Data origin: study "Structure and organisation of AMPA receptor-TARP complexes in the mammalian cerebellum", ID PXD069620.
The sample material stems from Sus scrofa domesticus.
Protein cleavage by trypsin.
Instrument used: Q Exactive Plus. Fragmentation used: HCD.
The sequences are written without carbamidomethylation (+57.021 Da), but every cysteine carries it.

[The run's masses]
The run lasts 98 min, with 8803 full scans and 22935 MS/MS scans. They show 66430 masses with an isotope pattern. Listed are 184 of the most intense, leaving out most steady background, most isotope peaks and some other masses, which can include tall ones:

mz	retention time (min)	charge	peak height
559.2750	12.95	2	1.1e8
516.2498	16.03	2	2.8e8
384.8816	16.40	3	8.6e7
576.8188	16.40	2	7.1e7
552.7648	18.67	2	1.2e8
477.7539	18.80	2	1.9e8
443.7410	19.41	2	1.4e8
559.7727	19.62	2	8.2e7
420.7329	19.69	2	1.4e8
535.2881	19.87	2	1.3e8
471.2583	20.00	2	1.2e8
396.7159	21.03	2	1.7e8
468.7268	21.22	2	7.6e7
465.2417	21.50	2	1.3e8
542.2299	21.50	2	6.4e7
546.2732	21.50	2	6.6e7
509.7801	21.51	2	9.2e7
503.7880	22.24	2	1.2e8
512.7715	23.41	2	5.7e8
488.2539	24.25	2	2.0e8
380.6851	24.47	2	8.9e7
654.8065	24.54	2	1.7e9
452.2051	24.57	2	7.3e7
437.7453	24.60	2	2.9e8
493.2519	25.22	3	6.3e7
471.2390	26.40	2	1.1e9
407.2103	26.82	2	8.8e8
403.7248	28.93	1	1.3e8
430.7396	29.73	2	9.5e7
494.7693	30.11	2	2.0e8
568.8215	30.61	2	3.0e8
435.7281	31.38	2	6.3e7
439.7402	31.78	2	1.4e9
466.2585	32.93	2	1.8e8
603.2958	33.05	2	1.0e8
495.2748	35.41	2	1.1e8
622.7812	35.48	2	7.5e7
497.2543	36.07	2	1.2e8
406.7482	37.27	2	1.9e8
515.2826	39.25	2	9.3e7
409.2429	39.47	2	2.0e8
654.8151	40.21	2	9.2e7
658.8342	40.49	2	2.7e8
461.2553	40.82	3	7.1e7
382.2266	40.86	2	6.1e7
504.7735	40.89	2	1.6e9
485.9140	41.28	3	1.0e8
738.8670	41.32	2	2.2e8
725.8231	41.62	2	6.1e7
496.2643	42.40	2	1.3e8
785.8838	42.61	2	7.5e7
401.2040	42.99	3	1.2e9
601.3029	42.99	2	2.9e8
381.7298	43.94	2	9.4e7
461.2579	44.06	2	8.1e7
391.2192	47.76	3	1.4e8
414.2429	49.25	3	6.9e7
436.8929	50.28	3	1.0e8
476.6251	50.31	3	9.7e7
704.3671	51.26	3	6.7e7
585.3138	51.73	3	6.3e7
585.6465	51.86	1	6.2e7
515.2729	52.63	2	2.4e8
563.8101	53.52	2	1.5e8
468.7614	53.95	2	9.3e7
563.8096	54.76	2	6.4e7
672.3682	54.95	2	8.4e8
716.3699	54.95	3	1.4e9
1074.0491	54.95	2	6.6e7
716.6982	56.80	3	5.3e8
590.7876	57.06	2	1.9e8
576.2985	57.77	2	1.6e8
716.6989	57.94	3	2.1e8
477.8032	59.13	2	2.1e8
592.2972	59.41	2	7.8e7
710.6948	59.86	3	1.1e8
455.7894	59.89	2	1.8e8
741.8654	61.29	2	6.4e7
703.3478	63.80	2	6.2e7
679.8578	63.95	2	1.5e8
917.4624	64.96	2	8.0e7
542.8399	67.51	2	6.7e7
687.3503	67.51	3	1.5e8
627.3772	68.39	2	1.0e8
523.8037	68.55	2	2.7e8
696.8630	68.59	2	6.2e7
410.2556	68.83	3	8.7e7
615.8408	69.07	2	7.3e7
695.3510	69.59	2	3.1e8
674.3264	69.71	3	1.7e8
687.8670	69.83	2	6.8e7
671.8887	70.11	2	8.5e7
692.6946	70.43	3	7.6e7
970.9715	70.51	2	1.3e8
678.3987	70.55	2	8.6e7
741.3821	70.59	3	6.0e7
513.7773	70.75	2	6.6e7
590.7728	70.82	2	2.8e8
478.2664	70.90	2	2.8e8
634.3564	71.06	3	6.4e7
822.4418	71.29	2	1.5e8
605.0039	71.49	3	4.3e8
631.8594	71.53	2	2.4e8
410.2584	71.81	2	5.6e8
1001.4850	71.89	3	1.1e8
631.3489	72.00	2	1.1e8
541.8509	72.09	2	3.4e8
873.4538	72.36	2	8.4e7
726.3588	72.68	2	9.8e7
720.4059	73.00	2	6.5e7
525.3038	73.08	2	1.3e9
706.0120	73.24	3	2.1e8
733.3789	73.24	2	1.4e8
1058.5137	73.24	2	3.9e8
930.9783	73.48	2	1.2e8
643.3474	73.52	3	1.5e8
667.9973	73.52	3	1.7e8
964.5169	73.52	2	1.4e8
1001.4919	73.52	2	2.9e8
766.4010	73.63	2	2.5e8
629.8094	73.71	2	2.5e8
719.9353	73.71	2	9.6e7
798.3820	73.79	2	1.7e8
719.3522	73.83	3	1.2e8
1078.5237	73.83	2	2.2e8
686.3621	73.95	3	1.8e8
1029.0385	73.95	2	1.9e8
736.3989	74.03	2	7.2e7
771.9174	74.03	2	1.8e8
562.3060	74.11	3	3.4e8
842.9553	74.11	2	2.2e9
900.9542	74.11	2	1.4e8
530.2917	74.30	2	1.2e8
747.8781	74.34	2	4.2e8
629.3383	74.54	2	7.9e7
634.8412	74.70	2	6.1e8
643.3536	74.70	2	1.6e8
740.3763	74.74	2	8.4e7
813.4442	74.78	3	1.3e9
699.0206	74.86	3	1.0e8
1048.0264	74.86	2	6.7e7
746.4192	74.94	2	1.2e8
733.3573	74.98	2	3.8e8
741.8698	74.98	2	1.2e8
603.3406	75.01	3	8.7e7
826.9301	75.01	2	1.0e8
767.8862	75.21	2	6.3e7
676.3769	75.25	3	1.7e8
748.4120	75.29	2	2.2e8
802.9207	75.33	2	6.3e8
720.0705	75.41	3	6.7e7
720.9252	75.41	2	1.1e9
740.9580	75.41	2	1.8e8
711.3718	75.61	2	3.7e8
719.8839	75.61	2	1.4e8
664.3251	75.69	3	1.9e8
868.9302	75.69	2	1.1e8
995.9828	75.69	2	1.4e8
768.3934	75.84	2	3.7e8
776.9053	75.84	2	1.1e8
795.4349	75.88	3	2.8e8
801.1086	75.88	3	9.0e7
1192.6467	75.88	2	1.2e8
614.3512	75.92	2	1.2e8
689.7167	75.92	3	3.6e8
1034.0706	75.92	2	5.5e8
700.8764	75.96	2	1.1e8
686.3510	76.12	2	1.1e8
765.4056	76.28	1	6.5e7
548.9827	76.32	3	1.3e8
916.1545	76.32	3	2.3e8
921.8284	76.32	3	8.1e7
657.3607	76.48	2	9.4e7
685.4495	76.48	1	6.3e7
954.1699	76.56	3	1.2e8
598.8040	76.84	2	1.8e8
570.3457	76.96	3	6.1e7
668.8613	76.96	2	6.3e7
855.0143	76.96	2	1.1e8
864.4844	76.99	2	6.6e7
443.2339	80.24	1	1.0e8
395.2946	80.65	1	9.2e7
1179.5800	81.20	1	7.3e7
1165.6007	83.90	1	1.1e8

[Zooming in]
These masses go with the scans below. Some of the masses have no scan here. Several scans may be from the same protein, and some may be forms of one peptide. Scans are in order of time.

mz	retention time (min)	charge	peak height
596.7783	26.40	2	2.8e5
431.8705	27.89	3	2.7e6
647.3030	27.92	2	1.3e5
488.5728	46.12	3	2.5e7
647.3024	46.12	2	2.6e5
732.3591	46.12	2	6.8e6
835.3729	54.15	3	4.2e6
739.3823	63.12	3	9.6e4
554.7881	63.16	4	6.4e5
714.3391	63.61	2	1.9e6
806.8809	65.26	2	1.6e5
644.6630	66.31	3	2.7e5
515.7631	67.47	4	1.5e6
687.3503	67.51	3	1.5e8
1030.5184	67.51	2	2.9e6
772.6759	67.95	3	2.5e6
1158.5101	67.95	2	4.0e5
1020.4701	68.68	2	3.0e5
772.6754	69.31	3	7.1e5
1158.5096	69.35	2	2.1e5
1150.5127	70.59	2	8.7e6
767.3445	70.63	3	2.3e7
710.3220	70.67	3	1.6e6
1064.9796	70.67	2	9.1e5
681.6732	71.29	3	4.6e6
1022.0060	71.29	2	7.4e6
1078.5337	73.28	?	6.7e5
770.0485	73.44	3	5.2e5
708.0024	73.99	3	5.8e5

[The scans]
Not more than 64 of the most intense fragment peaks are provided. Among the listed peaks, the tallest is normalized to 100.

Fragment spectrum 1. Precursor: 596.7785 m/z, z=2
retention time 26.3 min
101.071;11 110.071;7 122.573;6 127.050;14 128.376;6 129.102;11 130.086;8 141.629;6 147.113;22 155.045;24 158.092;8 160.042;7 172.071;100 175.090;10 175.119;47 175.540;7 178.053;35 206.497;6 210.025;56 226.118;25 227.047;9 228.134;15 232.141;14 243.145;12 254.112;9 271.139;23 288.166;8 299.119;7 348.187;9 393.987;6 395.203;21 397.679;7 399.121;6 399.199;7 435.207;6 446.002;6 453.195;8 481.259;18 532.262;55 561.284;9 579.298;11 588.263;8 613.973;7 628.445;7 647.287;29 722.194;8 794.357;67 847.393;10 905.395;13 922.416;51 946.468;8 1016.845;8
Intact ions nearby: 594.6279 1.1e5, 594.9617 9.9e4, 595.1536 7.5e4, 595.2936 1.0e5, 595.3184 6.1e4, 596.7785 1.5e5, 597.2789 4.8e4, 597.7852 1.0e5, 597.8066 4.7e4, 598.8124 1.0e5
Matched peaks:
101.071 imm. Q
110.071 imm. H
155.045 b2-NH3
158.092 y1-NH3
172.071 b2
175.119 y1
228.134 int VQ
232.141 y2
243.145 a3
254.112 b3-NH3
271.139 b3
395.203 y3
397.679 y6++
399.199 b4
453.195 y7-NH3++
532.262 y4
588.263 parent-NH3++
647.287 y5
794.357 y6
905.395 y7-NH3
922.416 y7
Putative IDs:
1. GNVQFDHYGR: confident, 99%
Protein: Glutamate receptor (A0A480ECV5)

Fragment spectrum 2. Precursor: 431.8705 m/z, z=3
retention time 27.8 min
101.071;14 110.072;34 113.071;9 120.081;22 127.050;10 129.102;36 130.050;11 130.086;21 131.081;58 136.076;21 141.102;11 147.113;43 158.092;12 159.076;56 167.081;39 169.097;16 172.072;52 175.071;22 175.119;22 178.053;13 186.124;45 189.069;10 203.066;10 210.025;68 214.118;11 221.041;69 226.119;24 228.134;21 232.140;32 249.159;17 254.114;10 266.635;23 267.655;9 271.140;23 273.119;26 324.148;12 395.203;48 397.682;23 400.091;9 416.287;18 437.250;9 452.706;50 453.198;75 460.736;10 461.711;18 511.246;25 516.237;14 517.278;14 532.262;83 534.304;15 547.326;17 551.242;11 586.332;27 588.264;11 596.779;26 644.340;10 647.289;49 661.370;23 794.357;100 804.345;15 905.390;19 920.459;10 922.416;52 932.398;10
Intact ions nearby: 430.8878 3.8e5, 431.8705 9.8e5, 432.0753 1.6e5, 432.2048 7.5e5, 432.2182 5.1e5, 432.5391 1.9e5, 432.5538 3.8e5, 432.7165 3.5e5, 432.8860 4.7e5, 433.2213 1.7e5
Against scan 1, this peptide measures about 101.05 Da heavier. Recurring here: that scan's y1, y2, y3, y4, y5, y6, y6++ and y7. Shifted by that mass: scan 1's b2 to 273.119 (b3 here).
Matched peaks:
101.071 imm. Q
110.072 imm. H
120.081 imm. F
131.081 a2
136.076 imm. Y
158.092 y1-NH3
159.076 b2
172.072 int GN
175.119 y1
186.124 int NV-CO
214.118 int NV
228.134 int VQ
232.140 y2
266.635 y4++
271.140 int GNV
273.119 b3
324.148 y5++
395.203 y3
397.682 y6++
452.706 y7-H2O++
453.198 y7-NH3++
461.711 y7++
511.246 y8++
532.262 y4
551.242 b10-H2O++
588.264 y10-NH3++
596.779 y10++
647.289 y5
794.357 y6
905.390 y7-NH3
922.416 y7
Putative IDs:
1. TGNVQFDHYGR: confident, 99%
Protein: Glutamate receptor (A0A480ECV5)

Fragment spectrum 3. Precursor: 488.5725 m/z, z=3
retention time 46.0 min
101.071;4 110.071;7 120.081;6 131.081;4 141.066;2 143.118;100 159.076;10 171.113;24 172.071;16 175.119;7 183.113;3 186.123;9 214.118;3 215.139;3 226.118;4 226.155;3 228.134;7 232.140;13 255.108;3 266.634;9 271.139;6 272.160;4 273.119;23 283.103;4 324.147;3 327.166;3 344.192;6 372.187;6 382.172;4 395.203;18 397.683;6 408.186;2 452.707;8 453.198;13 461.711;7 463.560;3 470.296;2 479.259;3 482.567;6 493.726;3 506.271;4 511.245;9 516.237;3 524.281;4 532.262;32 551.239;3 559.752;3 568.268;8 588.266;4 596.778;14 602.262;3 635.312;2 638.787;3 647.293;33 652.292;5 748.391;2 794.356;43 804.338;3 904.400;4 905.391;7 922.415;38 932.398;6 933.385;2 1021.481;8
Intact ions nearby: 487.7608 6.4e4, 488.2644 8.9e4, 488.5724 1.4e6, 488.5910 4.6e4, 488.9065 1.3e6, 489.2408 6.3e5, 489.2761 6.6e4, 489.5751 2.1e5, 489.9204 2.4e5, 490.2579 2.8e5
Compared with scan 2, this peptide measures about 170.11 Da heavier. Shared peaks include scan 2's y5, y5++, y6, y6++, y7, y7++, y8++ and y10++.
Matched peaks:
101.071 imm. Q
110.071 imm. H
120.081 imm. F
131.081 int TG-CO
141.066 int TG-H2O
143.118 a2
159.076 int TG
171.113 b2
172.071 int GN
175.119 y1
186.123 int NV-CO
214.118 int NV
215.139 int LT
228.134 int VQ
232.140 y2
255.108 int TGN-H2O
266.634 y4++
271.139 int GNV
272.160 b3
273.119 int TGN
324.147 y5++
372.187 int TGNV
395.203 y3
397.683 y6++
452.707 y7-H2O++
453.198 y7-NH3++
461.711 y7++
482.567 parent-H2O+++
511.245 y8++
524.281 b6-H2O
532.262 y4
559.752 y9-NH3++
568.268 y9++
588.266 y10-NH3++
596.778 y10++
638.787 y11-NH3++
647.293 y5
794.356 y6
904.400 y7-H2O
905.391 y7-NH3
922.415 y7
1021.481 y8
Putative IDs:
1. GLTGNVQFDHYGR: confident, 99%
Protein: Glutamate receptor (A0A480ECV5)

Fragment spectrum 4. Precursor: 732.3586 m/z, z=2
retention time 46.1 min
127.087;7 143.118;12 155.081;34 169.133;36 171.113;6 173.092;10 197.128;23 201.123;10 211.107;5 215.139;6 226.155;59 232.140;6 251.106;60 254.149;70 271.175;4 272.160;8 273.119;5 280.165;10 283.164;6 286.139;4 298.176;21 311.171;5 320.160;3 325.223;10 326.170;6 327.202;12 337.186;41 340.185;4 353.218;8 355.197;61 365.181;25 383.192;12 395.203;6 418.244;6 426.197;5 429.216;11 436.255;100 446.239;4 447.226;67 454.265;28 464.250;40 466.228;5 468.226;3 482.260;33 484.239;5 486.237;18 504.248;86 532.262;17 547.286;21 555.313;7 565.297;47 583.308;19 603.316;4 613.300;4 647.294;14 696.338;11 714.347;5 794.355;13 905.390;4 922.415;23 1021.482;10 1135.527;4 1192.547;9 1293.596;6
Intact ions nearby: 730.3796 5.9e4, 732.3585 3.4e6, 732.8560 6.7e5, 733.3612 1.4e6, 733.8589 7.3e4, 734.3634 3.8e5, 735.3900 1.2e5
Same neutral mass as scan 3, in a different charge state and at about the same time. Shared peaks include scan 3's b3, y2, y3, y4, y5, y6, y7 and y8.
Matched peaks:
143.118 a2
171.113 b2
232.140 y2
254.149 b3-H2O
272.160 b3
311.171 b4-H2O
395.203 y3
426.197 b5-NH3
532.262 y4
647.294 y5
794.355 y6
905.390 y7-NH3
922.415 y7
1021.482 y8
1135.527 y9
1192.547 y10
1293.596 y11
Putative IDs:
1. GLTGNVQFDHYGR: confident, 99%
Protein: Glutamate receptor (A0A480ECV5)

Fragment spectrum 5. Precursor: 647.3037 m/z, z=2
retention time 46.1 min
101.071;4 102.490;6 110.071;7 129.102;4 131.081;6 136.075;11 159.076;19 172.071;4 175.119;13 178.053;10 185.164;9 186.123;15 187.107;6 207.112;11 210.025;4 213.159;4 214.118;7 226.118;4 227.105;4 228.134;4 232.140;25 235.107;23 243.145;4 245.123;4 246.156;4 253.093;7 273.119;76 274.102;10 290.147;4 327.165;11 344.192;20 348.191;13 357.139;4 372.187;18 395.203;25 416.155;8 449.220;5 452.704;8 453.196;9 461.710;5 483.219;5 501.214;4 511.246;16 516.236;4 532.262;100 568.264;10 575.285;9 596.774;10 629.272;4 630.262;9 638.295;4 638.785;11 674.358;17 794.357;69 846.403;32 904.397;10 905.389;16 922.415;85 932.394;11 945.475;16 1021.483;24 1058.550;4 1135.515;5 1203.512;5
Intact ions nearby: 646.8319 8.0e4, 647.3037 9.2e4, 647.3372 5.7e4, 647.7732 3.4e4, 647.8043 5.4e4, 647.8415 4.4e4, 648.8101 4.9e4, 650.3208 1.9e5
The same neutral mass as scan 2, in a different charge state, but 18 min later. The peaks in common include that scan's y2, y3, y4, y6, y7, y7++, y8++ and y10++.
Matched peaks:
101.071 imm. Q
110.071 imm. H
131.081 a2
136.075 imm. Y
159.076 b2
172.071 int GN
175.119 y1
186.123 int NV-CO
214.118 int NV
228.134 int VQ
232.140 y2
245.123 a3
253.093 int DH
273.119 b3
344.192 a4
372.187 b4
395.203 y3
416.155 int DHY
452.704 y7-H2O++
453.196 y7-NH3++
461.710 y7++
483.219 b5-NH3
511.246 y8++
532.262 y4
568.264 y9++
596.774 y10++
629.272 y5-H2O
630.262 y5-NH3
638.295 parent-H2O++
638.785 parent-NH3++
794.357 y6
904.397 y7-H2O
905.389 y7-NH3
922.415 y7
1021.483 y8
Putative IDs:
1. TGNVQFDHYGR: confident, 99%
Protein: Glutamate receptor (A0A480ECV5)

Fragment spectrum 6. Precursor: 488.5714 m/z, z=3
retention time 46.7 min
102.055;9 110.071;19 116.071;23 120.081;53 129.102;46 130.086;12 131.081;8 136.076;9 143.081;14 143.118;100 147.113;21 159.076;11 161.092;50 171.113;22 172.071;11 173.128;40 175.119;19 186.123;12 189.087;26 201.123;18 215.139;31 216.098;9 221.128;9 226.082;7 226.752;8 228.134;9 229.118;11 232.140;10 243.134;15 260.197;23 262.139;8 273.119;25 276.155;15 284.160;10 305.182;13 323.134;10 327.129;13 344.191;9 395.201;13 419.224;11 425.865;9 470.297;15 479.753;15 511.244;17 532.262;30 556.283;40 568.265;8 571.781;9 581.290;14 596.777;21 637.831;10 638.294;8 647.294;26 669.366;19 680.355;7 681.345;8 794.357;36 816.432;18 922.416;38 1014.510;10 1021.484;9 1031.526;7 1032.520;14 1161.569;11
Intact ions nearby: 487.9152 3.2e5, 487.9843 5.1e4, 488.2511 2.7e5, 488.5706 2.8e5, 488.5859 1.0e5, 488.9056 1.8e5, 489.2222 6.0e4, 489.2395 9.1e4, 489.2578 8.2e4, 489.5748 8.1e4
Same precursor as scan 3. Recurring here: that scan's y4, y5, y6, y7, y8, y8++, y9++ and y10++.
Matched peaks:
110.071 imm. H
120.081 imm. F
136.076 imm. Y
143.118 a2
171.113 b2
175.119 y1
232.140 y2
273.119 int TGN
395.201 y3
511.244 y8++
532.262 y4
568.265 y9++
596.777 y10++
638.294 y11-H2O++
647.294 y5
794.357 y6
922.416 y7
1021.484 y8
Putative IDs:
1. GLTGNVQFDHYGR: confident, 99%
Protein: Glutamate receptor (A0A480ECV5)

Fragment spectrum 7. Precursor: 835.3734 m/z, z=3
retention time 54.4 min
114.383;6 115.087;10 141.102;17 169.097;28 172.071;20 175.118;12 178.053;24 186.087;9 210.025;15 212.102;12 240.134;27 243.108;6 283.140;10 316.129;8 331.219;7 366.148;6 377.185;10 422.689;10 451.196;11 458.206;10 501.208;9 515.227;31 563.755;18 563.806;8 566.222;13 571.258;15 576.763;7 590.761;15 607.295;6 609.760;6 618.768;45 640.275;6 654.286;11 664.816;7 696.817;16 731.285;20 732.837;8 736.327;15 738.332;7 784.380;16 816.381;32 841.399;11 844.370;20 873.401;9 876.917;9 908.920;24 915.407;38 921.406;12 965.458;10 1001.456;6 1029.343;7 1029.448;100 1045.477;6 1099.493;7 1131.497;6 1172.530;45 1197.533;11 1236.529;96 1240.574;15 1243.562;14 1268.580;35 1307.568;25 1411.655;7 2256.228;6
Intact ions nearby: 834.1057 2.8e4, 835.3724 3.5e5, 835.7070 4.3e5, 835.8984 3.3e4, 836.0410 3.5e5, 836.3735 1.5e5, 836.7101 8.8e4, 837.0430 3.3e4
Matched peaks:
141.102 int PA-CO
169.097 int PA
172.071 int GN
175.118 y1
186.087 int NA
212.102 int NP
240.134 int PAA
243.108 int GNA
283.140 int ANP
316.129 int PW(diox)
366.148 b7++
422.689 b8++
451.196 y3
458.206 b9++
501.208 int PW(diox)GQ
515.227 b10++
563.755 b11++
566.222 y4
571.258 b6
590.761 b12-NH3++
609.760 y10-H2O++
618.768 y10++
654.286 y11++
731.285 b7
736.327 y6
738.332 y13++
816.381 a8
844.370 b8
915.407 b9
921.406 y8
1001.456 a10
1029.448 b10
1172.530 y10-CH4SO
1197.533 b12
1236.529 y10
1240.574 a13
1243.562 y11-CH4SO
1268.580 b13
1307.568 y11
1411.655 y13-CH4SO
Putative IDs:
1. RGNAGDCLANPAAPW(diox)GQGIDM(ox)ER: probable, 90%
Protein: Glutamate receptor (A0A480ECV5)

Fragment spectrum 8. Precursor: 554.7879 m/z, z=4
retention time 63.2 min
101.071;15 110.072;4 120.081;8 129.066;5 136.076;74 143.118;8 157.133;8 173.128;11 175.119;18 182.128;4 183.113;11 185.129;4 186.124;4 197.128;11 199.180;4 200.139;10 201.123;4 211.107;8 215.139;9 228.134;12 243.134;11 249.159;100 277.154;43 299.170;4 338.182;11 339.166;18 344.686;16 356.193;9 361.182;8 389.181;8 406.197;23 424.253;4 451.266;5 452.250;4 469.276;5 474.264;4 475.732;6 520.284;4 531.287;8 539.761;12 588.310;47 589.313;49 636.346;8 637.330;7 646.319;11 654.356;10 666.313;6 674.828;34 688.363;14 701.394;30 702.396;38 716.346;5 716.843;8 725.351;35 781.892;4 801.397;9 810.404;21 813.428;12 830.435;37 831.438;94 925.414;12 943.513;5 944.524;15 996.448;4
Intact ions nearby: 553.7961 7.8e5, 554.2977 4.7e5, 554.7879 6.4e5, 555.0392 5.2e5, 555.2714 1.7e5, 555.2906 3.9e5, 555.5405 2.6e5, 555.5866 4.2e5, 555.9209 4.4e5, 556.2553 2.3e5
Matched peaks:
101.071 a1
110.072 imm. H
120.081 imm. F
136.076 imm. Y
175.119 y1
200.139 a2
211.107 b2-NH3
228.134 b2
299.170 int IQG
338.182 b3-H2O
339.166 b3-NH3
344.686 y5++
356.193 b3
451.266 b4-H2O
452.250 b4-NH3
469.276 b4
475.732 y7++
539.761 y8++
636.346 b6-H2O
637.330 b6-NH3
646.319 y10++
654.356 b6
666.313 y11-NH3++
674.828 y11++
688.363 y5
716.346 y12-H2O++
716.843 y12-NH3++
725.351 y12++
781.892 y13++
801.397 y14-H2O++
810.404 y14++
Putative IDs:
1. QVQIQGLTGNVQFDHYGRR: confident, 99%
Protein: Glutamate receptor (A0A480ECV5)

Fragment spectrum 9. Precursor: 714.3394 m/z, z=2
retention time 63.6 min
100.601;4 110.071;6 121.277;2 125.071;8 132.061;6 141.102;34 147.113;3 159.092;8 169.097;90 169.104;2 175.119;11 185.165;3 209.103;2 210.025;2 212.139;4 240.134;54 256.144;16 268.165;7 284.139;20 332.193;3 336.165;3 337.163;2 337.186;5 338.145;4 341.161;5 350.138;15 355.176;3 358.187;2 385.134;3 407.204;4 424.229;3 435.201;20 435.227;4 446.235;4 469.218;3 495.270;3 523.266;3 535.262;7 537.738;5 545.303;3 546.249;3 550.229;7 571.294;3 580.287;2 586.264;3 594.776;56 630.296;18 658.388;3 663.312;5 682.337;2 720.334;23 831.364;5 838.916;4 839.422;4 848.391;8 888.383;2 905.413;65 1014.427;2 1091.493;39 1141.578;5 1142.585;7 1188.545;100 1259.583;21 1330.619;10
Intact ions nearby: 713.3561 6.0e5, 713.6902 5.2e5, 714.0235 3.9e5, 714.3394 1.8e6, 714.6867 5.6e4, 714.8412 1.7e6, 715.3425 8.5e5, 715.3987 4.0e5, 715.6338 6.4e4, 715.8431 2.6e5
Matched peaks:
141.102 a2
159.092 imm. W
169.097 b2
175.119 y1
212.139 a3
240.134 b3
256.144 int PW-CO
284.139 int PW
337.186 b4
341.161 int PWG
355.176 int APW
435.201 y3
469.218 int PWGQ
495.270 a5
523.266 b5
537.738 y9-NH3++
546.249 y9++
550.229 y4
580.287 b6
586.264 y10-NH3++
594.776 y10++
630.296 y11++
663.312 y5
720.334 y6
831.364 y7-NH3
848.391 y7
888.383 y8-NH3
905.413 y8
1091.493 y9
1188.545 y10
1259.583 y11
1330.619 y12
Putative IDs:
1. PAAPWGQGIDMER: confident, 99%
Protein: Glutamate receptor (A0A480ECV5)

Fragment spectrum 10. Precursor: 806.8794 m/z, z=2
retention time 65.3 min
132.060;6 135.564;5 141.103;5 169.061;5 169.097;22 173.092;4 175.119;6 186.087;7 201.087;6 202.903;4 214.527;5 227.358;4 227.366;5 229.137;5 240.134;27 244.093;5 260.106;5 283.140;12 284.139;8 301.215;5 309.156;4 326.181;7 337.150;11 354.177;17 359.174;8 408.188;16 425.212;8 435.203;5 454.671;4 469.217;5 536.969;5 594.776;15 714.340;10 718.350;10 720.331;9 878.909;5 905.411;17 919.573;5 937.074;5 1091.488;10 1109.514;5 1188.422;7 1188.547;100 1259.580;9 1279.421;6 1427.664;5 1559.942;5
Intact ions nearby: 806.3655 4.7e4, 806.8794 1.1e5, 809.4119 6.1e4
Compared with scan 9, this peptide measures about 185.08 Da heavier. The peaks in common include scan 9's y1, y3, y6, y8, y9, y10, y10++ and y11. Moved by the same mass: scan 9's b2 to 354.177 (b4 here), b3 to 425.212 (b5 here).
Matched peaks:
141.103 int PA-CO
169.061 b2-NH3
169.097 int PA
175.119 y1
186.087 b2
240.134 int PAA
283.140 b3
284.139 int PW
326.181 a4
337.150 b4-NH3
354.177 b4
408.188 b5-NH3
425.212 b5
435.203 y3
469.217 int PWGQ
594.776 y10++
714.340 y13++
720.331 y6
905.411 y8
1091.488 y9
1188.547 y10
1259.580 y11
1427.664 y13
Putative IDs:
1. ANPAAPWGQGIDMER: confident, 99%
Protein: Glutamate receptor (A0A480ECV5)

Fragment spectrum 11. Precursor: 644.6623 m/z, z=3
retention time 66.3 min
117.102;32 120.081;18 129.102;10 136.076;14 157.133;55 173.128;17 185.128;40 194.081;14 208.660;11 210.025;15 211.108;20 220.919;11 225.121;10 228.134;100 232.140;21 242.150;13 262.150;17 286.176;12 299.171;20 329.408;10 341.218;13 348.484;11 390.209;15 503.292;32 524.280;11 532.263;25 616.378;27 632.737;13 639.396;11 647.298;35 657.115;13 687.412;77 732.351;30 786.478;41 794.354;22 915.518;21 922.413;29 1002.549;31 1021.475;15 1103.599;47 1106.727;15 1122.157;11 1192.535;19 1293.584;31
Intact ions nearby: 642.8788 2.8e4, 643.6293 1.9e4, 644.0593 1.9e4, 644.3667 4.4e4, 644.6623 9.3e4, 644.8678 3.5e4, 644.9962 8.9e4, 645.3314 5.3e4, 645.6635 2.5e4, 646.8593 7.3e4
Compared with scan 4, the neutral mass is about 468.26 Da heavier. Shared peaks include that scan's y2, y4, y5, y6, y7, y8, y10 and y11.
Matched peaks:
120.081 imm. F
136.076 imm. Y
211.108 b2-NH3
228.134 b2
232.140 y2
299.171 int IQG
341.218 b3
532.263 y4
647.298 y5
732.351 y13++
794.354 y6
922.413 y7
1021.475 y8
1192.535 y10
1293.584 y11
Putative IDs:
1. VQIQGLTGNVQFDHYGR: confident, 99%
Protein: Glutamate receptor (A0A480ECV5)
Likely interfering peptide: ALTSEVALLQSR (2+), giving b2 185.128, y2 262.150, b3 286.176, y3 390.209, y4 503.292, y5 616.378, y6 687.412, y7 786.478, y8 915.518, y9 1002.549, y10 1103.599

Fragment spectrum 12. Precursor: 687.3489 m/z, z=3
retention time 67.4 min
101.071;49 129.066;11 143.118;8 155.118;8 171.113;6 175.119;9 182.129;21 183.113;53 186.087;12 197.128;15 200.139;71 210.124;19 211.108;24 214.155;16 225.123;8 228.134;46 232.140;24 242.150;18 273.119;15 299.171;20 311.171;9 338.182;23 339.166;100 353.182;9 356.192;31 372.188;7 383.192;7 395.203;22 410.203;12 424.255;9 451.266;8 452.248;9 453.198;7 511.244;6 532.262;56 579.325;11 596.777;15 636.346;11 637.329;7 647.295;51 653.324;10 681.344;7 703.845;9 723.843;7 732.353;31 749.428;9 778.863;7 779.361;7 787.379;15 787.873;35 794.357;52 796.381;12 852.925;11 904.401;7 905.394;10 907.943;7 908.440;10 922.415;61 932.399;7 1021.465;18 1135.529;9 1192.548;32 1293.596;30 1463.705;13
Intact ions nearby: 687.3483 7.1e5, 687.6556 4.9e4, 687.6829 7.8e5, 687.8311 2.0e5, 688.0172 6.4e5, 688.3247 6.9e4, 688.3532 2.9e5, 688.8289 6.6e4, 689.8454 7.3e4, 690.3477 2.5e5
Against scan 11, this peptide measures about 128.06 Da heavier. Shared peaks include that scan's y2, y4, y5, y6, y7, y10, y11 and y13++. Moved by the same mass: that scan's b2 to 356.192 (b3 here).
Matched peaks:
101.071 a1
143.118 int GL-CO
171.113 int GL
175.119 y1
186.087 int QG
200.139 a2
210.124 b2-H2O
211.108 b2-NH3
214.155 int QI-CO
228.134 b2
232.140 y2
242.150 int QI
273.119 int TGN
299.171 int IQG
338.182 b3-H2O
339.166 b3-NH3
356.192 b3
372.188 int TGNV
395.203 y3
451.266 b4-H2O
452.248 b4-NH3
453.198 y7-NH3++
511.244 y8++
532.262 y4
579.325 b5-H2O
596.777 y10++
636.346 b6-H2O
637.329 b6-NH3
647.295 y5
681.344 parent-H2O+++
703.845 y12++
723.843 y13-NH3++
732.353 y13++
749.428 b7-H2O
787.379 y14-H2O++
787.873 y14-NH3++
794.357 y6
796.381 y14++
852.925 y15++
904.401 y7-H2O
905.394 y7-NH3
907.943 y16-H2O++
908.440 y16-NH3++
922.415 y7
1135.529 y9
1192.548 y10
1293.596 y11
1463.705 y13
Putative IDs:
1. QVQIQGLTGNVQFDHYGR: confident, 99%
Protein: Glutamate receptor (A0A480ECV5)

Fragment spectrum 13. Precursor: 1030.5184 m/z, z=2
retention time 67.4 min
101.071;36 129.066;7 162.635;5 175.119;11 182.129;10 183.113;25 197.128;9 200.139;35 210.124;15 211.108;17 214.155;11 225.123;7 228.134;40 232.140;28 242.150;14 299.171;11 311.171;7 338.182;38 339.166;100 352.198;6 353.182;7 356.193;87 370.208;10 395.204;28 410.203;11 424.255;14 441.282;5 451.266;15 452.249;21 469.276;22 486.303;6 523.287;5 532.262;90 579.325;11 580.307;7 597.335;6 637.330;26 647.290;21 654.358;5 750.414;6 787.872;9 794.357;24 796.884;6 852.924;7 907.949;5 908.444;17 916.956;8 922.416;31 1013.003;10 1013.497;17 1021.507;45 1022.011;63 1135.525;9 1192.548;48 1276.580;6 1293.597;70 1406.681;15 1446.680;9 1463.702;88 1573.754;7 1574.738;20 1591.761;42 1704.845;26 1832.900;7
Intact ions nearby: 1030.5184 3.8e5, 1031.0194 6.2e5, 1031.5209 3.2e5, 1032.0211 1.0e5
The same neutral mass as scan 12, at another charge and at about the same time. Shared peaks include that scan's y5, y6, y7, y9, y10, y11, y13 and y15++.
Matched peaks:
101.071 a1
175.119 y1
200.139 a2
210.124 b2-H2O
211.108 b2-NH3
214.155 int QI-CO
228.134 b2
232.140 y2
242.150 int QI
299.171 int IQG
338.182 b3-H2O
339.166 b3-NH3
356.193 b3
370.208 int QIQ
395.204 y3
441.282 a4
451.266 b4-H2O
452.249 b4-NH3
469.276 b4
532.262 y4
579.325 b5-H2O
580.307 b5-NH3
597.335 b5
637.330 b6-NH3
647.290 y5
654.358 b6
750.414 b7-NH3
787.872 y14-NH3++
794.357 y6
852.924 y15++
907.949 y16-H2O++
908.444 y16-NH3++
916.956 y16++
922.416 y7
1021.507 parent-H2O++
1022.011 parent-NH3++
1135.525 y9
1192.548 y10
1276.580 y11-NH3
1293.597 y11
1406.681 y12
1446.680 y13-NH3
1463.702 y13
1573.754 y14-H2O
1574.738 y14-NH3
1591.761 y14
1704.845 y15
1832.900 y16
Putative IDs:
1. QVQIQGLTGNVQFDHYGR: confident, 99%
Protein: Glutamate receptor (A0A480ECV5)

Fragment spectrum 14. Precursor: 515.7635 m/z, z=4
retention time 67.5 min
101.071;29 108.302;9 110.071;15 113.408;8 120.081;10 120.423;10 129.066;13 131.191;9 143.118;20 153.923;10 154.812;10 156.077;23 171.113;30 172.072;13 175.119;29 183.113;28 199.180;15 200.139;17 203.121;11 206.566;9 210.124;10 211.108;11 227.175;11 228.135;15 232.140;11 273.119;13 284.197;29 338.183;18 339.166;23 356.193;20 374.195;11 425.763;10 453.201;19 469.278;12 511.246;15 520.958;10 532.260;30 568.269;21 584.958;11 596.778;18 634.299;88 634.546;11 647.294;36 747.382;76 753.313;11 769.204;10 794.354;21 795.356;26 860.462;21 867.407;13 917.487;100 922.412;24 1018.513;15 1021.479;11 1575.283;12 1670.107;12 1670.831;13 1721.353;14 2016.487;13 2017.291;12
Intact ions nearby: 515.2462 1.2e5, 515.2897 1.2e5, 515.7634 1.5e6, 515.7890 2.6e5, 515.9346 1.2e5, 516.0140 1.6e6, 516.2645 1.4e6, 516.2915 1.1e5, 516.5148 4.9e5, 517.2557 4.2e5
The same neutral mass as scan 12, in a different charge state and at about the same time. Recurring here: scan 12's y1, y2, y4, y5, y6, y7, y8++ and y10++.
Matched peaks:
101.071 a1
110.071 imm. H
120.081 imm. F
175.119 y1
200.139 a2
210.124 b2-H2O
211.108 b2-NH3
228.135 b2
232.140 y2
273.119 int TGN
338.183 b3-H2O
339.166 b3-NH3
356.193 b3
453.201 y7-NH3++
469.278 b4
511.246 y8++
532.260 y4
568.269 y9++
596.778 y10++
647.294 y5
794.354 y6
922.412 y7
1021.479 y8
Putative IDs:
1. QVQIQGLTGNVQFDHYGR: confident, 99%
Protein: Glutamate receptor (A0A480ECV5)

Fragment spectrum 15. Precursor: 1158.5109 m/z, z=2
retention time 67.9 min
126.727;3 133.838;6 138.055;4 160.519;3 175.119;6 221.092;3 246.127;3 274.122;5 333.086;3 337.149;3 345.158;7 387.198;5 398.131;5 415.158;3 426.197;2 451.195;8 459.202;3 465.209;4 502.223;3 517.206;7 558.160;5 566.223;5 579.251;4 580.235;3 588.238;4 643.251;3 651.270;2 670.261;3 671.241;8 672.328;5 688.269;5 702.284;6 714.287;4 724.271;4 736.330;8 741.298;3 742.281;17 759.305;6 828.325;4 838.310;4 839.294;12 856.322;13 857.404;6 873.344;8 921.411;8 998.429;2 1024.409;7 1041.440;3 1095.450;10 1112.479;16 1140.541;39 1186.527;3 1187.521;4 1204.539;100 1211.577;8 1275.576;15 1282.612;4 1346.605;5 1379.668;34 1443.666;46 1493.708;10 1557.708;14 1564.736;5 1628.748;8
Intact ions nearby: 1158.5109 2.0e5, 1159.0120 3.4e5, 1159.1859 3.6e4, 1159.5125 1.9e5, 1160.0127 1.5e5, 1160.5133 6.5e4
Compared with scan 7, the neutral mass is about 188.09 Da lighter. The peaks in common include scan 7's y1, y3, y4, y6 and y8.
Matched peaks:
175.119 y1
246.127 int CL-CO
274.122 int CL
333.086 int GDC
345.158 int CLA
387.198 y3-CH4SO
398.131 b5-NH3
415.158 b5
451.195 y3
459.202 int CLAN
502.223 y4-CH4SO
558.160 b6-NH3
566.223 y4
670.261 b7-H2O
671.241 b7-NH3
672.328 y6-CH4SO
688.269 b7
736.330 y6
741.298 b8-H2O
742.281 b8-NH3
759.305 b8
856.322 b9-NH3
857.404 y8-CH4SO
873.344 b9
921.411 y8
1024.409 b11-NH3
1041.440 b11
1095.450 b12-NH3
1112.479 b12
1140.541 y10-CH4SO
1186.527 y10-H2O
1187.521 y10-NH3
1204.539 y10
1211.577 y11-CH4SO
1275.576 y11
1282.612 y12-CH4SO
1346.605 y12
1379.668 y13-CH4SO
1443.666 y13
1493.708 y14-CH4SO
1557.708 y14
1628.748 y15
Putative IDs:
1. GNAGDCLANPAAPWGQGIDM(ox)ER: confident, 99%
Protein: Glutamate receptor (A0A480ECV5)

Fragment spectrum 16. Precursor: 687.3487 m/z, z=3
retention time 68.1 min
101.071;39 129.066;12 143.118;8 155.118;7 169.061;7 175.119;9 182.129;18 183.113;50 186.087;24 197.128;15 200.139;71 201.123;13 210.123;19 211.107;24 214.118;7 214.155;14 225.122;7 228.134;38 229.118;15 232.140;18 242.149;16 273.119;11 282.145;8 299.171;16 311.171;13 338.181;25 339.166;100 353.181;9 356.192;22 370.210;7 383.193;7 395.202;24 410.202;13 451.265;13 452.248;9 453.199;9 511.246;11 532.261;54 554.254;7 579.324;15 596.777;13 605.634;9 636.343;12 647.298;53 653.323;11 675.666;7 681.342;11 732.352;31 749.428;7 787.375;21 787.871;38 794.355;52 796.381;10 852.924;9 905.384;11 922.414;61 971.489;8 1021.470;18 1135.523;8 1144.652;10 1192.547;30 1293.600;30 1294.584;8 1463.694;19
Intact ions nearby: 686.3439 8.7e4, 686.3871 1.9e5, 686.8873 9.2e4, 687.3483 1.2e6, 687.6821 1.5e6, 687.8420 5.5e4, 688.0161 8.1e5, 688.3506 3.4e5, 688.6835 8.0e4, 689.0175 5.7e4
Same precursor as scan 12. The peaks in common include scan 12's y9, y10, y10++, y11, y13, y13++, y14++ and y15++.
Matched peaks:
101.071 a1
175.119 y1
186.087 int QG
200.139 a2
210.123 b2-H2O
211.107 b2-NH3
214.118 int NV
214.155 int QI-CO
228.134 b2
232.140 y2
242.149 int QI
273.119 int TGN
299.171 int IQG
338.181 b3-H2O
339.166 b3-NH3
356.192 b3
370.210 int QIQ
395.202 y3
451.265 b4-H2O
452.248 b4-NH3
453.199 y7-NH3++
511.246 y8++
532.261 y4
579.324 b5-H2O
596.777 y10++
636.343 b6-H2O
681.342 parent-H2O+++
732.352 y13++
749.428 b7-H2O
787.375 y14-H2O++
787.871 y14-NH3++
794.355 y6
796.381 y14++
852.924 y15++
905.384 y7-NH3
922.414 y7
1135.523 y9
1192.547 y10
1293.600 y11
1463.694 y13
Putative IDs:
1. QVQIQGLTGNVQFDHYGR: confident, 99%
Protein: Glutamate receptor (A0A480ECV5)

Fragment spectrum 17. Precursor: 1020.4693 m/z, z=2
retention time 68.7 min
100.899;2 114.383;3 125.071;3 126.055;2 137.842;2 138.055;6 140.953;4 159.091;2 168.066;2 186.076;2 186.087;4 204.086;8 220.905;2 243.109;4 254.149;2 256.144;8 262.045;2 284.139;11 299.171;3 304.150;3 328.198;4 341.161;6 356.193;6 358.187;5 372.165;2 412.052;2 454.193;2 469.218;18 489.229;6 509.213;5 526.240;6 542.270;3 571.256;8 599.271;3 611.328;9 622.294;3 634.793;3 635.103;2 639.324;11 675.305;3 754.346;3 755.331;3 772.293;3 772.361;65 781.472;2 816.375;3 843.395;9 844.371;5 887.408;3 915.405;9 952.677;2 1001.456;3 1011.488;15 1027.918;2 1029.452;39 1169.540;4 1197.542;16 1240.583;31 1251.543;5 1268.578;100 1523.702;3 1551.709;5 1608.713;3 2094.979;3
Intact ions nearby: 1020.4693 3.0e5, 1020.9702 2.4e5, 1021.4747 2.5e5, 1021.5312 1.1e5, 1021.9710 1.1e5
Against scan 7, the neutral mass is about 464.17 Da lighter. Shared peaks include that scan's b6, b8, b9, b10, b12 and b13. Shifted by that mass: scan 7's y10 to 772.361 (y7 here), y11 to 843.395 (y8 here).
Matched peaks:
159.091 imm. W
186.087 int NA
243.109 int GNA
256.144 int PW-CO
284.139 int PW
299.171 int LAN
304.150 y3
341.161 int PWG
356.193 int GQGI
372.165 int WGQ
469.218 int PWGQ
489.229 y5
526.240 int PWGQG
571.256 b6
599.271 b12++
634.793 b13++
639.324 int PWGQGI
675.305 y6
754.346 y7-H2O
755.331 y7-NH3
772.361 y7
816.375 a8
843.395 y8
844.371 b8
887.408 a9
915.405 b9
1001.456 a10
1011.488 y10
1029.452 b10
1169.540 a12
1197.542 b12
1240.583 a13
1251.543 b13-NH3
1268.578 b13
1551.709 b15
Putative IDs:
1. RGNAGDCLANPAAPWGQGID: confident, 99%
Protein: Glutamate receptor (A0A480ECV5)

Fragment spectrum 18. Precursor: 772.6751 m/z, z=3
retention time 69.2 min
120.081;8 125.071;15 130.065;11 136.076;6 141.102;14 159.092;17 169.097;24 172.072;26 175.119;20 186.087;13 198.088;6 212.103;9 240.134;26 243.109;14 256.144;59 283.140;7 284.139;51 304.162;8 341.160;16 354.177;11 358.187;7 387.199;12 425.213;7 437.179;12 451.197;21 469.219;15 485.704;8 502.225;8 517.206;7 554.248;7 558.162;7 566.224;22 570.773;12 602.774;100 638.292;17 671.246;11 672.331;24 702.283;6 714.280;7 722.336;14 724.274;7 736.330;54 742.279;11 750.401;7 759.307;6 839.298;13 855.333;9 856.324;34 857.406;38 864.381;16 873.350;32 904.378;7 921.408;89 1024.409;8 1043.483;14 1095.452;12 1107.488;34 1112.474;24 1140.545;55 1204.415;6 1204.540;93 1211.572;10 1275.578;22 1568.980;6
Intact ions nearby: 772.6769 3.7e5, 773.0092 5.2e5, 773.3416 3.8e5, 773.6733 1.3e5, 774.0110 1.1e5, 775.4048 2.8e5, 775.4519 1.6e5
Same neutral mass as scan 15, at another charge. Recurring here: scan 15's b12, y1, y3, y4, y6, y8, y10 and y11.
Matched peaks:
141.102 int PA-CO
159.092 imm. W
169.097 int PA
172.072 b2
175.119 y1
186.087 int NA
212.103 int NP
240.134 int PAA
243.109 b3
256.144 int PW-CO
283.140 int ANP
284.139 int PW
304.162 y2
341.160 int PWG
354.177 int ANPA
387.199 y3-CH4SO
451.197 y3
469.219 int PWGQ
502.225 y4-CH4SO
554.248 y9++
558.162 b6-NH3
566.224 y4
570.773 y10-CH4SO++
602.774 y10++
638.292 y11++
671.246 b7-NH3
672.331 y6-CH4SO
722.336 y13++
736.330 y6
742.279 b8-NH3
759.307 b8
855.333 b9-H2O
856.324 b9-NH3
857.406 y8-CH4SO
864.381 y7
873.350 b9
904.378 y8-NH3
921.408 y8
1024.409 b11-NH3
1095.452 b12-NH3
1107.488 y9
1112.474 b12
1140.545 y10-CH4SO
1204.540 y10
1211.572 y11-CH4SO
1275.578 y11
Putative IDs:
1. GNAGDCLANPAAPWGQGIDM(ox)ER: confident, 99%
Protein: Glutamate receptor (A0A480ECV5)

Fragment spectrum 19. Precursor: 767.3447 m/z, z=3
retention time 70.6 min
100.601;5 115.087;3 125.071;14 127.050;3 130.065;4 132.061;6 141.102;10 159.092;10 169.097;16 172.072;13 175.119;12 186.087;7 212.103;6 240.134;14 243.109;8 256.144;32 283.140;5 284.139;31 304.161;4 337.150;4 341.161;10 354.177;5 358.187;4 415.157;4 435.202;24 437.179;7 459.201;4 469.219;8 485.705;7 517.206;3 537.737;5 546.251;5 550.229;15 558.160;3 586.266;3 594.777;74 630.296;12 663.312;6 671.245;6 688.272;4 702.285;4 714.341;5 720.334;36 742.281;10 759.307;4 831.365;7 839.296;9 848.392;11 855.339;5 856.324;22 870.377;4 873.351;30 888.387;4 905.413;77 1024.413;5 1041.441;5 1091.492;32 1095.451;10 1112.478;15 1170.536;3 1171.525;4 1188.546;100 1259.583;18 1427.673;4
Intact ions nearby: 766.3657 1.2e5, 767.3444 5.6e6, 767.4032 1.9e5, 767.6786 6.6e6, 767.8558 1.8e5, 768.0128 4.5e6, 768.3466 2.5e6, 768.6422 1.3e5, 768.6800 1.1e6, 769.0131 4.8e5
Against scan 18, this peptide measures about 15.99 Da lighter. Shared peaks include that scan's b2, b3, b8, b9, b12, y1 and y2. Shifted by that mass: scan 18's y3 to 435.202, y4 to 550.229, y6 to 720.334, y7 to 848.392, y8 to 905.413.
Matched peaks:
141.102 int PA-CO
159.092 imm. W
169.097 int PA
172.072 b2
175.119 y1
186.087 int NA
212.103 int NP
240.134 int PAA
243.109 b3
256.144 int PW-CO
283.140 int ANP
284.139 int PW
304.161 y2
341.161 int PWG
354.177 int ANPA
415.157 b5
435.202 y3
459.201 int CLAN
469.219 int PWGQ
537.737 y9-NH3++
546.251 y9++
550.229 y4
558.160 b6-NH3
586.266 y10-NH3++
594.777 y10++
630.296 y11++
663.312 y5
671.245 b7-NH3
688.272 b7
714.341 y13++
720.334 y6
742.281 b8-NH3
759.307 b8
831.365 y7-NH3
848.392 y7
855.339 b9-H2O
856.324 b9-NH3
873.351 b9
888.387 y8-NH3
905.413 y8
1024.413 b11-NH3
1041.441 b11
1091.492 y9
1095.451 b12-NH3
1112.478 b12
1170.536 y10-H2O
1171.525 y10-NH3
1188.546 y10
1259.583 y11
1427.673 y13
Putative IDs:
1. GNAGDCLANPAAPWGQGIDMER: confident, 99%
Protein: Glutamate receptor (A0A480ECV5)

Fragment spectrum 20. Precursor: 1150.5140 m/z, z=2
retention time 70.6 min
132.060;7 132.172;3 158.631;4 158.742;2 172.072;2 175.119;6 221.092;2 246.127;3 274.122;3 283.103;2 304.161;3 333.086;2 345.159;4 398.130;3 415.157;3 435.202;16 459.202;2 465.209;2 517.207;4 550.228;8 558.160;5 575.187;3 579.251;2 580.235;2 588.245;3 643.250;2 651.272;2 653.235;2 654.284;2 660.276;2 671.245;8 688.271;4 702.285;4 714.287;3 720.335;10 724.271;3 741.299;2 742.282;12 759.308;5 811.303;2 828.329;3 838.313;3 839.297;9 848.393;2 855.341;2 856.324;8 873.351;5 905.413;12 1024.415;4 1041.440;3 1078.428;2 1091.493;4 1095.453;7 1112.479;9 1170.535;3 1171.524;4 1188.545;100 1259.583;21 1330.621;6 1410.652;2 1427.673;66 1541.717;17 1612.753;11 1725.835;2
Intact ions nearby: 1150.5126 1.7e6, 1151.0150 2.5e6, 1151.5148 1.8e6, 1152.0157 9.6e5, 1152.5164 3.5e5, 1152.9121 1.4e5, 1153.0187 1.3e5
Same neutral mass as scan 19, in a different charge state and at about the same time. Recurring here: scan 19's y4, y6, y7, y8, y9, y10, y11 and y13.
Matched peaks:
172.072 b2
175.119 y1
246.127 int CL-CO
274.122 int CL
283.103 b4-NH3
304.161 y2
333.086 int GDC
345.159 int CLA
398.130 b5-NH3
415.157 b5
435.202 y3
459.202 int CLAN
550.228 y4
558.160 b6-NH3
575.187 b6
660.276 a7
671.245 b7-NH3
688.271 b7
720.335 y6
741.299 b8-H2O
742.282 b8-NH3
759.308 b8
848.393 y7
855.341 b9-H2O
856.324 b9-NH3
873.351 b9
905.413 y8
1024.415 b11-NH3
1041.440 b11
1091.493 y9
1095.453 b12-NH3
1112.479 b12
1170.535 y10-H2O
1171.524 y10-NH3
1188.545 y10
1259.583 y11
1330.621 y12
1410.652 y13-NH3
1427.673 y13
1541.717 y14
1612.753 y15
1725.835 y16
Putative IDs:
1. GNAGDCLANPAAPWGQGIDMER: confident, 99%
Protein: Glutamate receptor (A0A480ECV5)

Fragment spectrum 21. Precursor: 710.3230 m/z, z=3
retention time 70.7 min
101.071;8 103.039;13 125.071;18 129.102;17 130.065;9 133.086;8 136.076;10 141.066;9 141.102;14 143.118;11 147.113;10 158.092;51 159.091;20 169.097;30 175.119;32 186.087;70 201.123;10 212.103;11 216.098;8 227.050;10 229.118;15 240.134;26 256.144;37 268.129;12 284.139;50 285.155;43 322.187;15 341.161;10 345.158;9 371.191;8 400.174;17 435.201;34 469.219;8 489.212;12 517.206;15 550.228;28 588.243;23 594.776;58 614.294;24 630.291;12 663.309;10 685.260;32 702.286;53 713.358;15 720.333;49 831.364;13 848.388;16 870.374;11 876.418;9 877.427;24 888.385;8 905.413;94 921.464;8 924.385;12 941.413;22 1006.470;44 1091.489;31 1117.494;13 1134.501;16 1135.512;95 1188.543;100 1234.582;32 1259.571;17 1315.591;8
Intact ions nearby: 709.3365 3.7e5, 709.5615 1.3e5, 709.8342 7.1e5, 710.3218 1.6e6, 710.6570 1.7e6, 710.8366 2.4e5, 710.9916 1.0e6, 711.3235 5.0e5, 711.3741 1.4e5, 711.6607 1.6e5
Compared with scan 19, this peptide measures about 171.07 Da lighter. The peaks in common include that scan's y6, y7, y8, y9, y10, y10++, y11 and y11++. Shifted by that mass: that scan's b7 to 517.206 (b5 here), b8 to 588.243 (b6 here), b9 to 702.286 (b7 here), b11 to 870.374 (b9 here), b12 to 941.413 (b10 here).
Matched peaks:
101.071 a2
141.102 int PA-CO
158.092 y1-NH3
159.091 imm. W
169.097 int PA
175.119 y1
186.087 int AN
201.123 int ID-CO
212.103 int NP
216.098 a3
229.118 int ID
240.134 int PAA
256.144 int PW-CO
284.139 int PW
341.161 int PWG
345.158 int CLA
435.201 y3
469.219 int PWGQ
489.212 a5
517.206 b5
550.228 y4
588.243 b6
594.776 y10++
630.291 y11++
663.309 y5
685.260 b7-NH3
702.286 b7
720.333 y6
831.364 y7-NH3
848.388 y7
870.374 b9
888.385 y8-NH3
905.413 y8
924.385 b10-NH3
941.413 b10
1091.489 y9
1188.543 y10
1259.571 y11
Putative IDs:
1. AGDCLANPAAPWGQGIDMER: confident, 99%
Protein: Glutamate receptor (A0A480ECV5)

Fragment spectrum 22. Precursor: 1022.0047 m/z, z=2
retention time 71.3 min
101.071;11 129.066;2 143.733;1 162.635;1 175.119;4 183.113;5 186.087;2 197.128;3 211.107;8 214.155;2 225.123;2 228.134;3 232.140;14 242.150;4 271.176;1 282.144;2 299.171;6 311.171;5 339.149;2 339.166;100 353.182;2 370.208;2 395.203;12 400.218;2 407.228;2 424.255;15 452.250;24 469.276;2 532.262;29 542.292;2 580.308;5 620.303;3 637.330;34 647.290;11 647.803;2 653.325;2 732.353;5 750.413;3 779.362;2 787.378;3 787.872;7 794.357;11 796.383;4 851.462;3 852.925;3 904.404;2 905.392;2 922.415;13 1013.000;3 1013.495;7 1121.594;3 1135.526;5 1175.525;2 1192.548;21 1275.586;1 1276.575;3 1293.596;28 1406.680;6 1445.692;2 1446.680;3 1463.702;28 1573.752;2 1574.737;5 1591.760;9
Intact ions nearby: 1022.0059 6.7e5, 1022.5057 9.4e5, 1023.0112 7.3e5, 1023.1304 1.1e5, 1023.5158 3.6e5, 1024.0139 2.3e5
Compared with scan 13, the neutral mass is about 17.03 Da lighter. Recurring here: scan 13's y7, y9, y10, y11, y12, y13, y14 and y15++. Shifted by that mass: that scan's b2 to 211.107, b3 to 339.166, b4 to 452.250, b5 to 580.308, b6 to 637.330.
Matched peaks:
101.071 imm. Q
175.119 y1
183.113 a2
186.087 int QG
211.107 b2
214.155 int QI-CO
228.134 int VQ
232.140 y2
242.150 int QI
299.171 int IQG
311.171 a3
339.166 b3
370.208 int QIQ
395.203 y3
400.218 int QGLT
424.255 a4
452.250 b4
469.276 int VQIQ
532.262 y4
580.308 b5
620.303 b6-NH3
637.330 b6
647.290 y5
732.353 y13++
750.413 b7
787.378 y14-H2O++
787.872 y14-NH3++
794.357 y6
796.383 y14++
851.462 b8
852.925 y15++
904.404 y7-H2O
905.392 y7-NH3
922.415 y7
1013.000 parent-H2O++
1013.495 parent-NH3++
1121.594 b11
1135.526 y9
1175.525 y10-NH3
1192.548 y10
1275.586 y11-H2O
1276.575 y11-NH3
1293.596 y11
1406.680 y12
1445.692 y13-H2O
1446.680 y13-NH3
1463.702 y13
1573.752 y14-H2O
1574.737 y14-NH3
1591.760 y14
Putative IDs:
1. (pyro)-QVQIQGLTGNVQFDHYGR: confident, 99%
Protein: Glutamate receptor (A0A480ECV5)

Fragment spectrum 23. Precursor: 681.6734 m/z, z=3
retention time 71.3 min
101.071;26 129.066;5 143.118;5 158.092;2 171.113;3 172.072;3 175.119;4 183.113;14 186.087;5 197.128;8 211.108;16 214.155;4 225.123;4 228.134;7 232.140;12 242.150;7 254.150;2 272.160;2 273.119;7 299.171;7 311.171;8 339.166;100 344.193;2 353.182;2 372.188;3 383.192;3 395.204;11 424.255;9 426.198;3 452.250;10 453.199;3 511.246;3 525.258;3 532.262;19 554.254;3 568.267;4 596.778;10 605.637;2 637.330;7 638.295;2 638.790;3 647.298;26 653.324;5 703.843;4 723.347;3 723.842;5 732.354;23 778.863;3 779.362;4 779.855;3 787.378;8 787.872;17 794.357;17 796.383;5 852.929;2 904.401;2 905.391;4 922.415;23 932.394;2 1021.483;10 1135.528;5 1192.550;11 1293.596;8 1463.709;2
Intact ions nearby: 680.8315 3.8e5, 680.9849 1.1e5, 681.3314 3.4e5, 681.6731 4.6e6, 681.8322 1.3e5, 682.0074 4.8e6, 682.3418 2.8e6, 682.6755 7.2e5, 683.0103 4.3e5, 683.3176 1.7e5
The same neutral mass as scan 22, in a different charge state and at about the same time. Shared peaks include that scan's y7, y9, y10, y11, y13, y13++, y14++ and y15++.
Matched peaks:
101.071 imm. Q
143.118 int GL-CO
158.092 y1-NH3
171.113 int GL
172.072 int GN
175.119 y1
183.113 a2
186.087 int QG
211.108 b2
214.155 int QI-CO
228.134 int VQ
232.140 y2
242.150 int QI
254.150 int GLT-H2O
272.160 int GLT
273.119 int TGN
299.171 int IQG
311.171 a3
339.166 b3
372.188 int TGNV
395.204 y3
424.255 a4
452.250 b4
453.199 y7-NH3++
511.246 y8++
532.262 y4
568.267 y9++
596.778 y10++
637.330 b6
638.295 y11-H2O++
638.790 y11-NH3++
703.843 y12++
723.347 y13-H2O++
723.842 y13-NH3++
732.354 y13++
787.378 y14-H2O++
787.872 y14-NH3++
794.357 y6
796.383 y14++
852.929 y15++
904.401 y7-H2O
905.391 y7-NH3
922.415 y7
1021.483 y8
1135.528 y9
1192.550 y10
1293.596 y11
1463.709 y13
Putative IDs:
1. (pyro)-QVQIQGLTGNVQFDHYGR: confident, 99%
Protein: Glutamate receptor (A0A480ECV5)

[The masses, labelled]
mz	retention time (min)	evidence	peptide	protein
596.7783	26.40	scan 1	GNVQFDHYGR	Glutamate receptor (A0A480ECV5)
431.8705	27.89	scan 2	TGNVQFDHYGR	Glutamate receptor (A0A480ECV5)
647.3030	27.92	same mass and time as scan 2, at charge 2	TGNVQFDHYGR	Glutamate receptor (A0A480ECV5)
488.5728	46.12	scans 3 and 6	GLTGNVQFDHYGR	Glutamate receptor (A0A480ECV5)
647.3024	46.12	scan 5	TGNVQFDHYGR	Glutamate receptor (A0A480ECV5)
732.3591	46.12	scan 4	GLTGNVQFDHYGR	Glutamate receptor (A0A480ECV5)
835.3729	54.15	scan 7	RGNAGDCLANPAAPW(diox)GQGIDM(ox)ER	Glutamate receptor (A0A480ECV5)
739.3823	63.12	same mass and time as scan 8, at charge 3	QVQIQGLTGNVQFDHYGRR	Glutamate receptor (A0A480ECV5)
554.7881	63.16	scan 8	QVQIQGLTGNVQFDHYGRR	Glutamate receptor (A0A480ECV5)
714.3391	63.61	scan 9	PAAPWGQGIDMER	Glutamate receptor (A0A480ECV5)
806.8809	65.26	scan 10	ANPAAPWGQGIDMER	Glutamate receptor (A0A480ECV5)
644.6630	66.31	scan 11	VQIQGLTGNVQFDHYGR	Glutamate receptor (A0A480ECV5)
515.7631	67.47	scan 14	QVQIQGLTGNVQFDHYGR	Glutamate receptor (A0A480ECV5)
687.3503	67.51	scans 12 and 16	QVQIQGLTGNVQFDHYGR	Glutamate receptor (A0A480ECV5)
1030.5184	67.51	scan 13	QVQIQGLTGNVQFDHYGR	Glutamate receptor (A0A480ECV5)
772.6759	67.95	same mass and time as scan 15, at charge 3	GNAGDCLANPAAPWGQGIDM(ox)ER	Glutamate receptor (A0A480ECV5)
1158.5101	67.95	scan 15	GNAGDCLANPAAPWGQGIDM(ox)ER	Glutamate receptor (A0A480ECV5)
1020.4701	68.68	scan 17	RGNAGDCLANPAAPWGQGID	Glutamate receptor (A0A480ECV5)
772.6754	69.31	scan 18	GNAGDCLANPAAPWGQGIDM(ox)ER	Glutamate receptor (A0A480ECV5)
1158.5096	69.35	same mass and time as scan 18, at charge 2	GNAGDCLANPAAPWGQGIDM(ox)ER	Glutamate receptor (A0A480ECV5)
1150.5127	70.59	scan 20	GNAGDCLANPAAPWGQGIDMER	Glutamate receptor (A0A480ECV5)
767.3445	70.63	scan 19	GNAGDCLANPAAPWGQGIDMER	Glutamate receptor (A0A480ECV5)
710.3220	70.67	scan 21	AGDCLANPAAPWGQGIDMER	Glutamate receptor (A0A480ECV5)
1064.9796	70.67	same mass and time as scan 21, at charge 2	AGDCLANPAAPWGQGIDMER	Glutamate receptor (A0A480ECV5)
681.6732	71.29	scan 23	(pyro)-QVQIQGLTGNVQFDHYGR	Glutamate receptor (A0A480ECV5)
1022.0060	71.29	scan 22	(pyro)-QVQIQGLTGNVQFDHYGR	Glutamate receptor (A0A480ECV5)
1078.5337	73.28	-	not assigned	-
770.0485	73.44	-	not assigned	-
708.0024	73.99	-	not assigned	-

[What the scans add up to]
- Scans 1, 2, 3, 4, 5, 6, 7, 8, 9, 10, 11, 12, 13, 14, 15, 16, 17, 18, 19, 20, 21, 22 and 23: 12 peptides of Glutamate receptor (A0A480ECV5). These scans cover residues 325-347 and 351-369 of its 902 residues.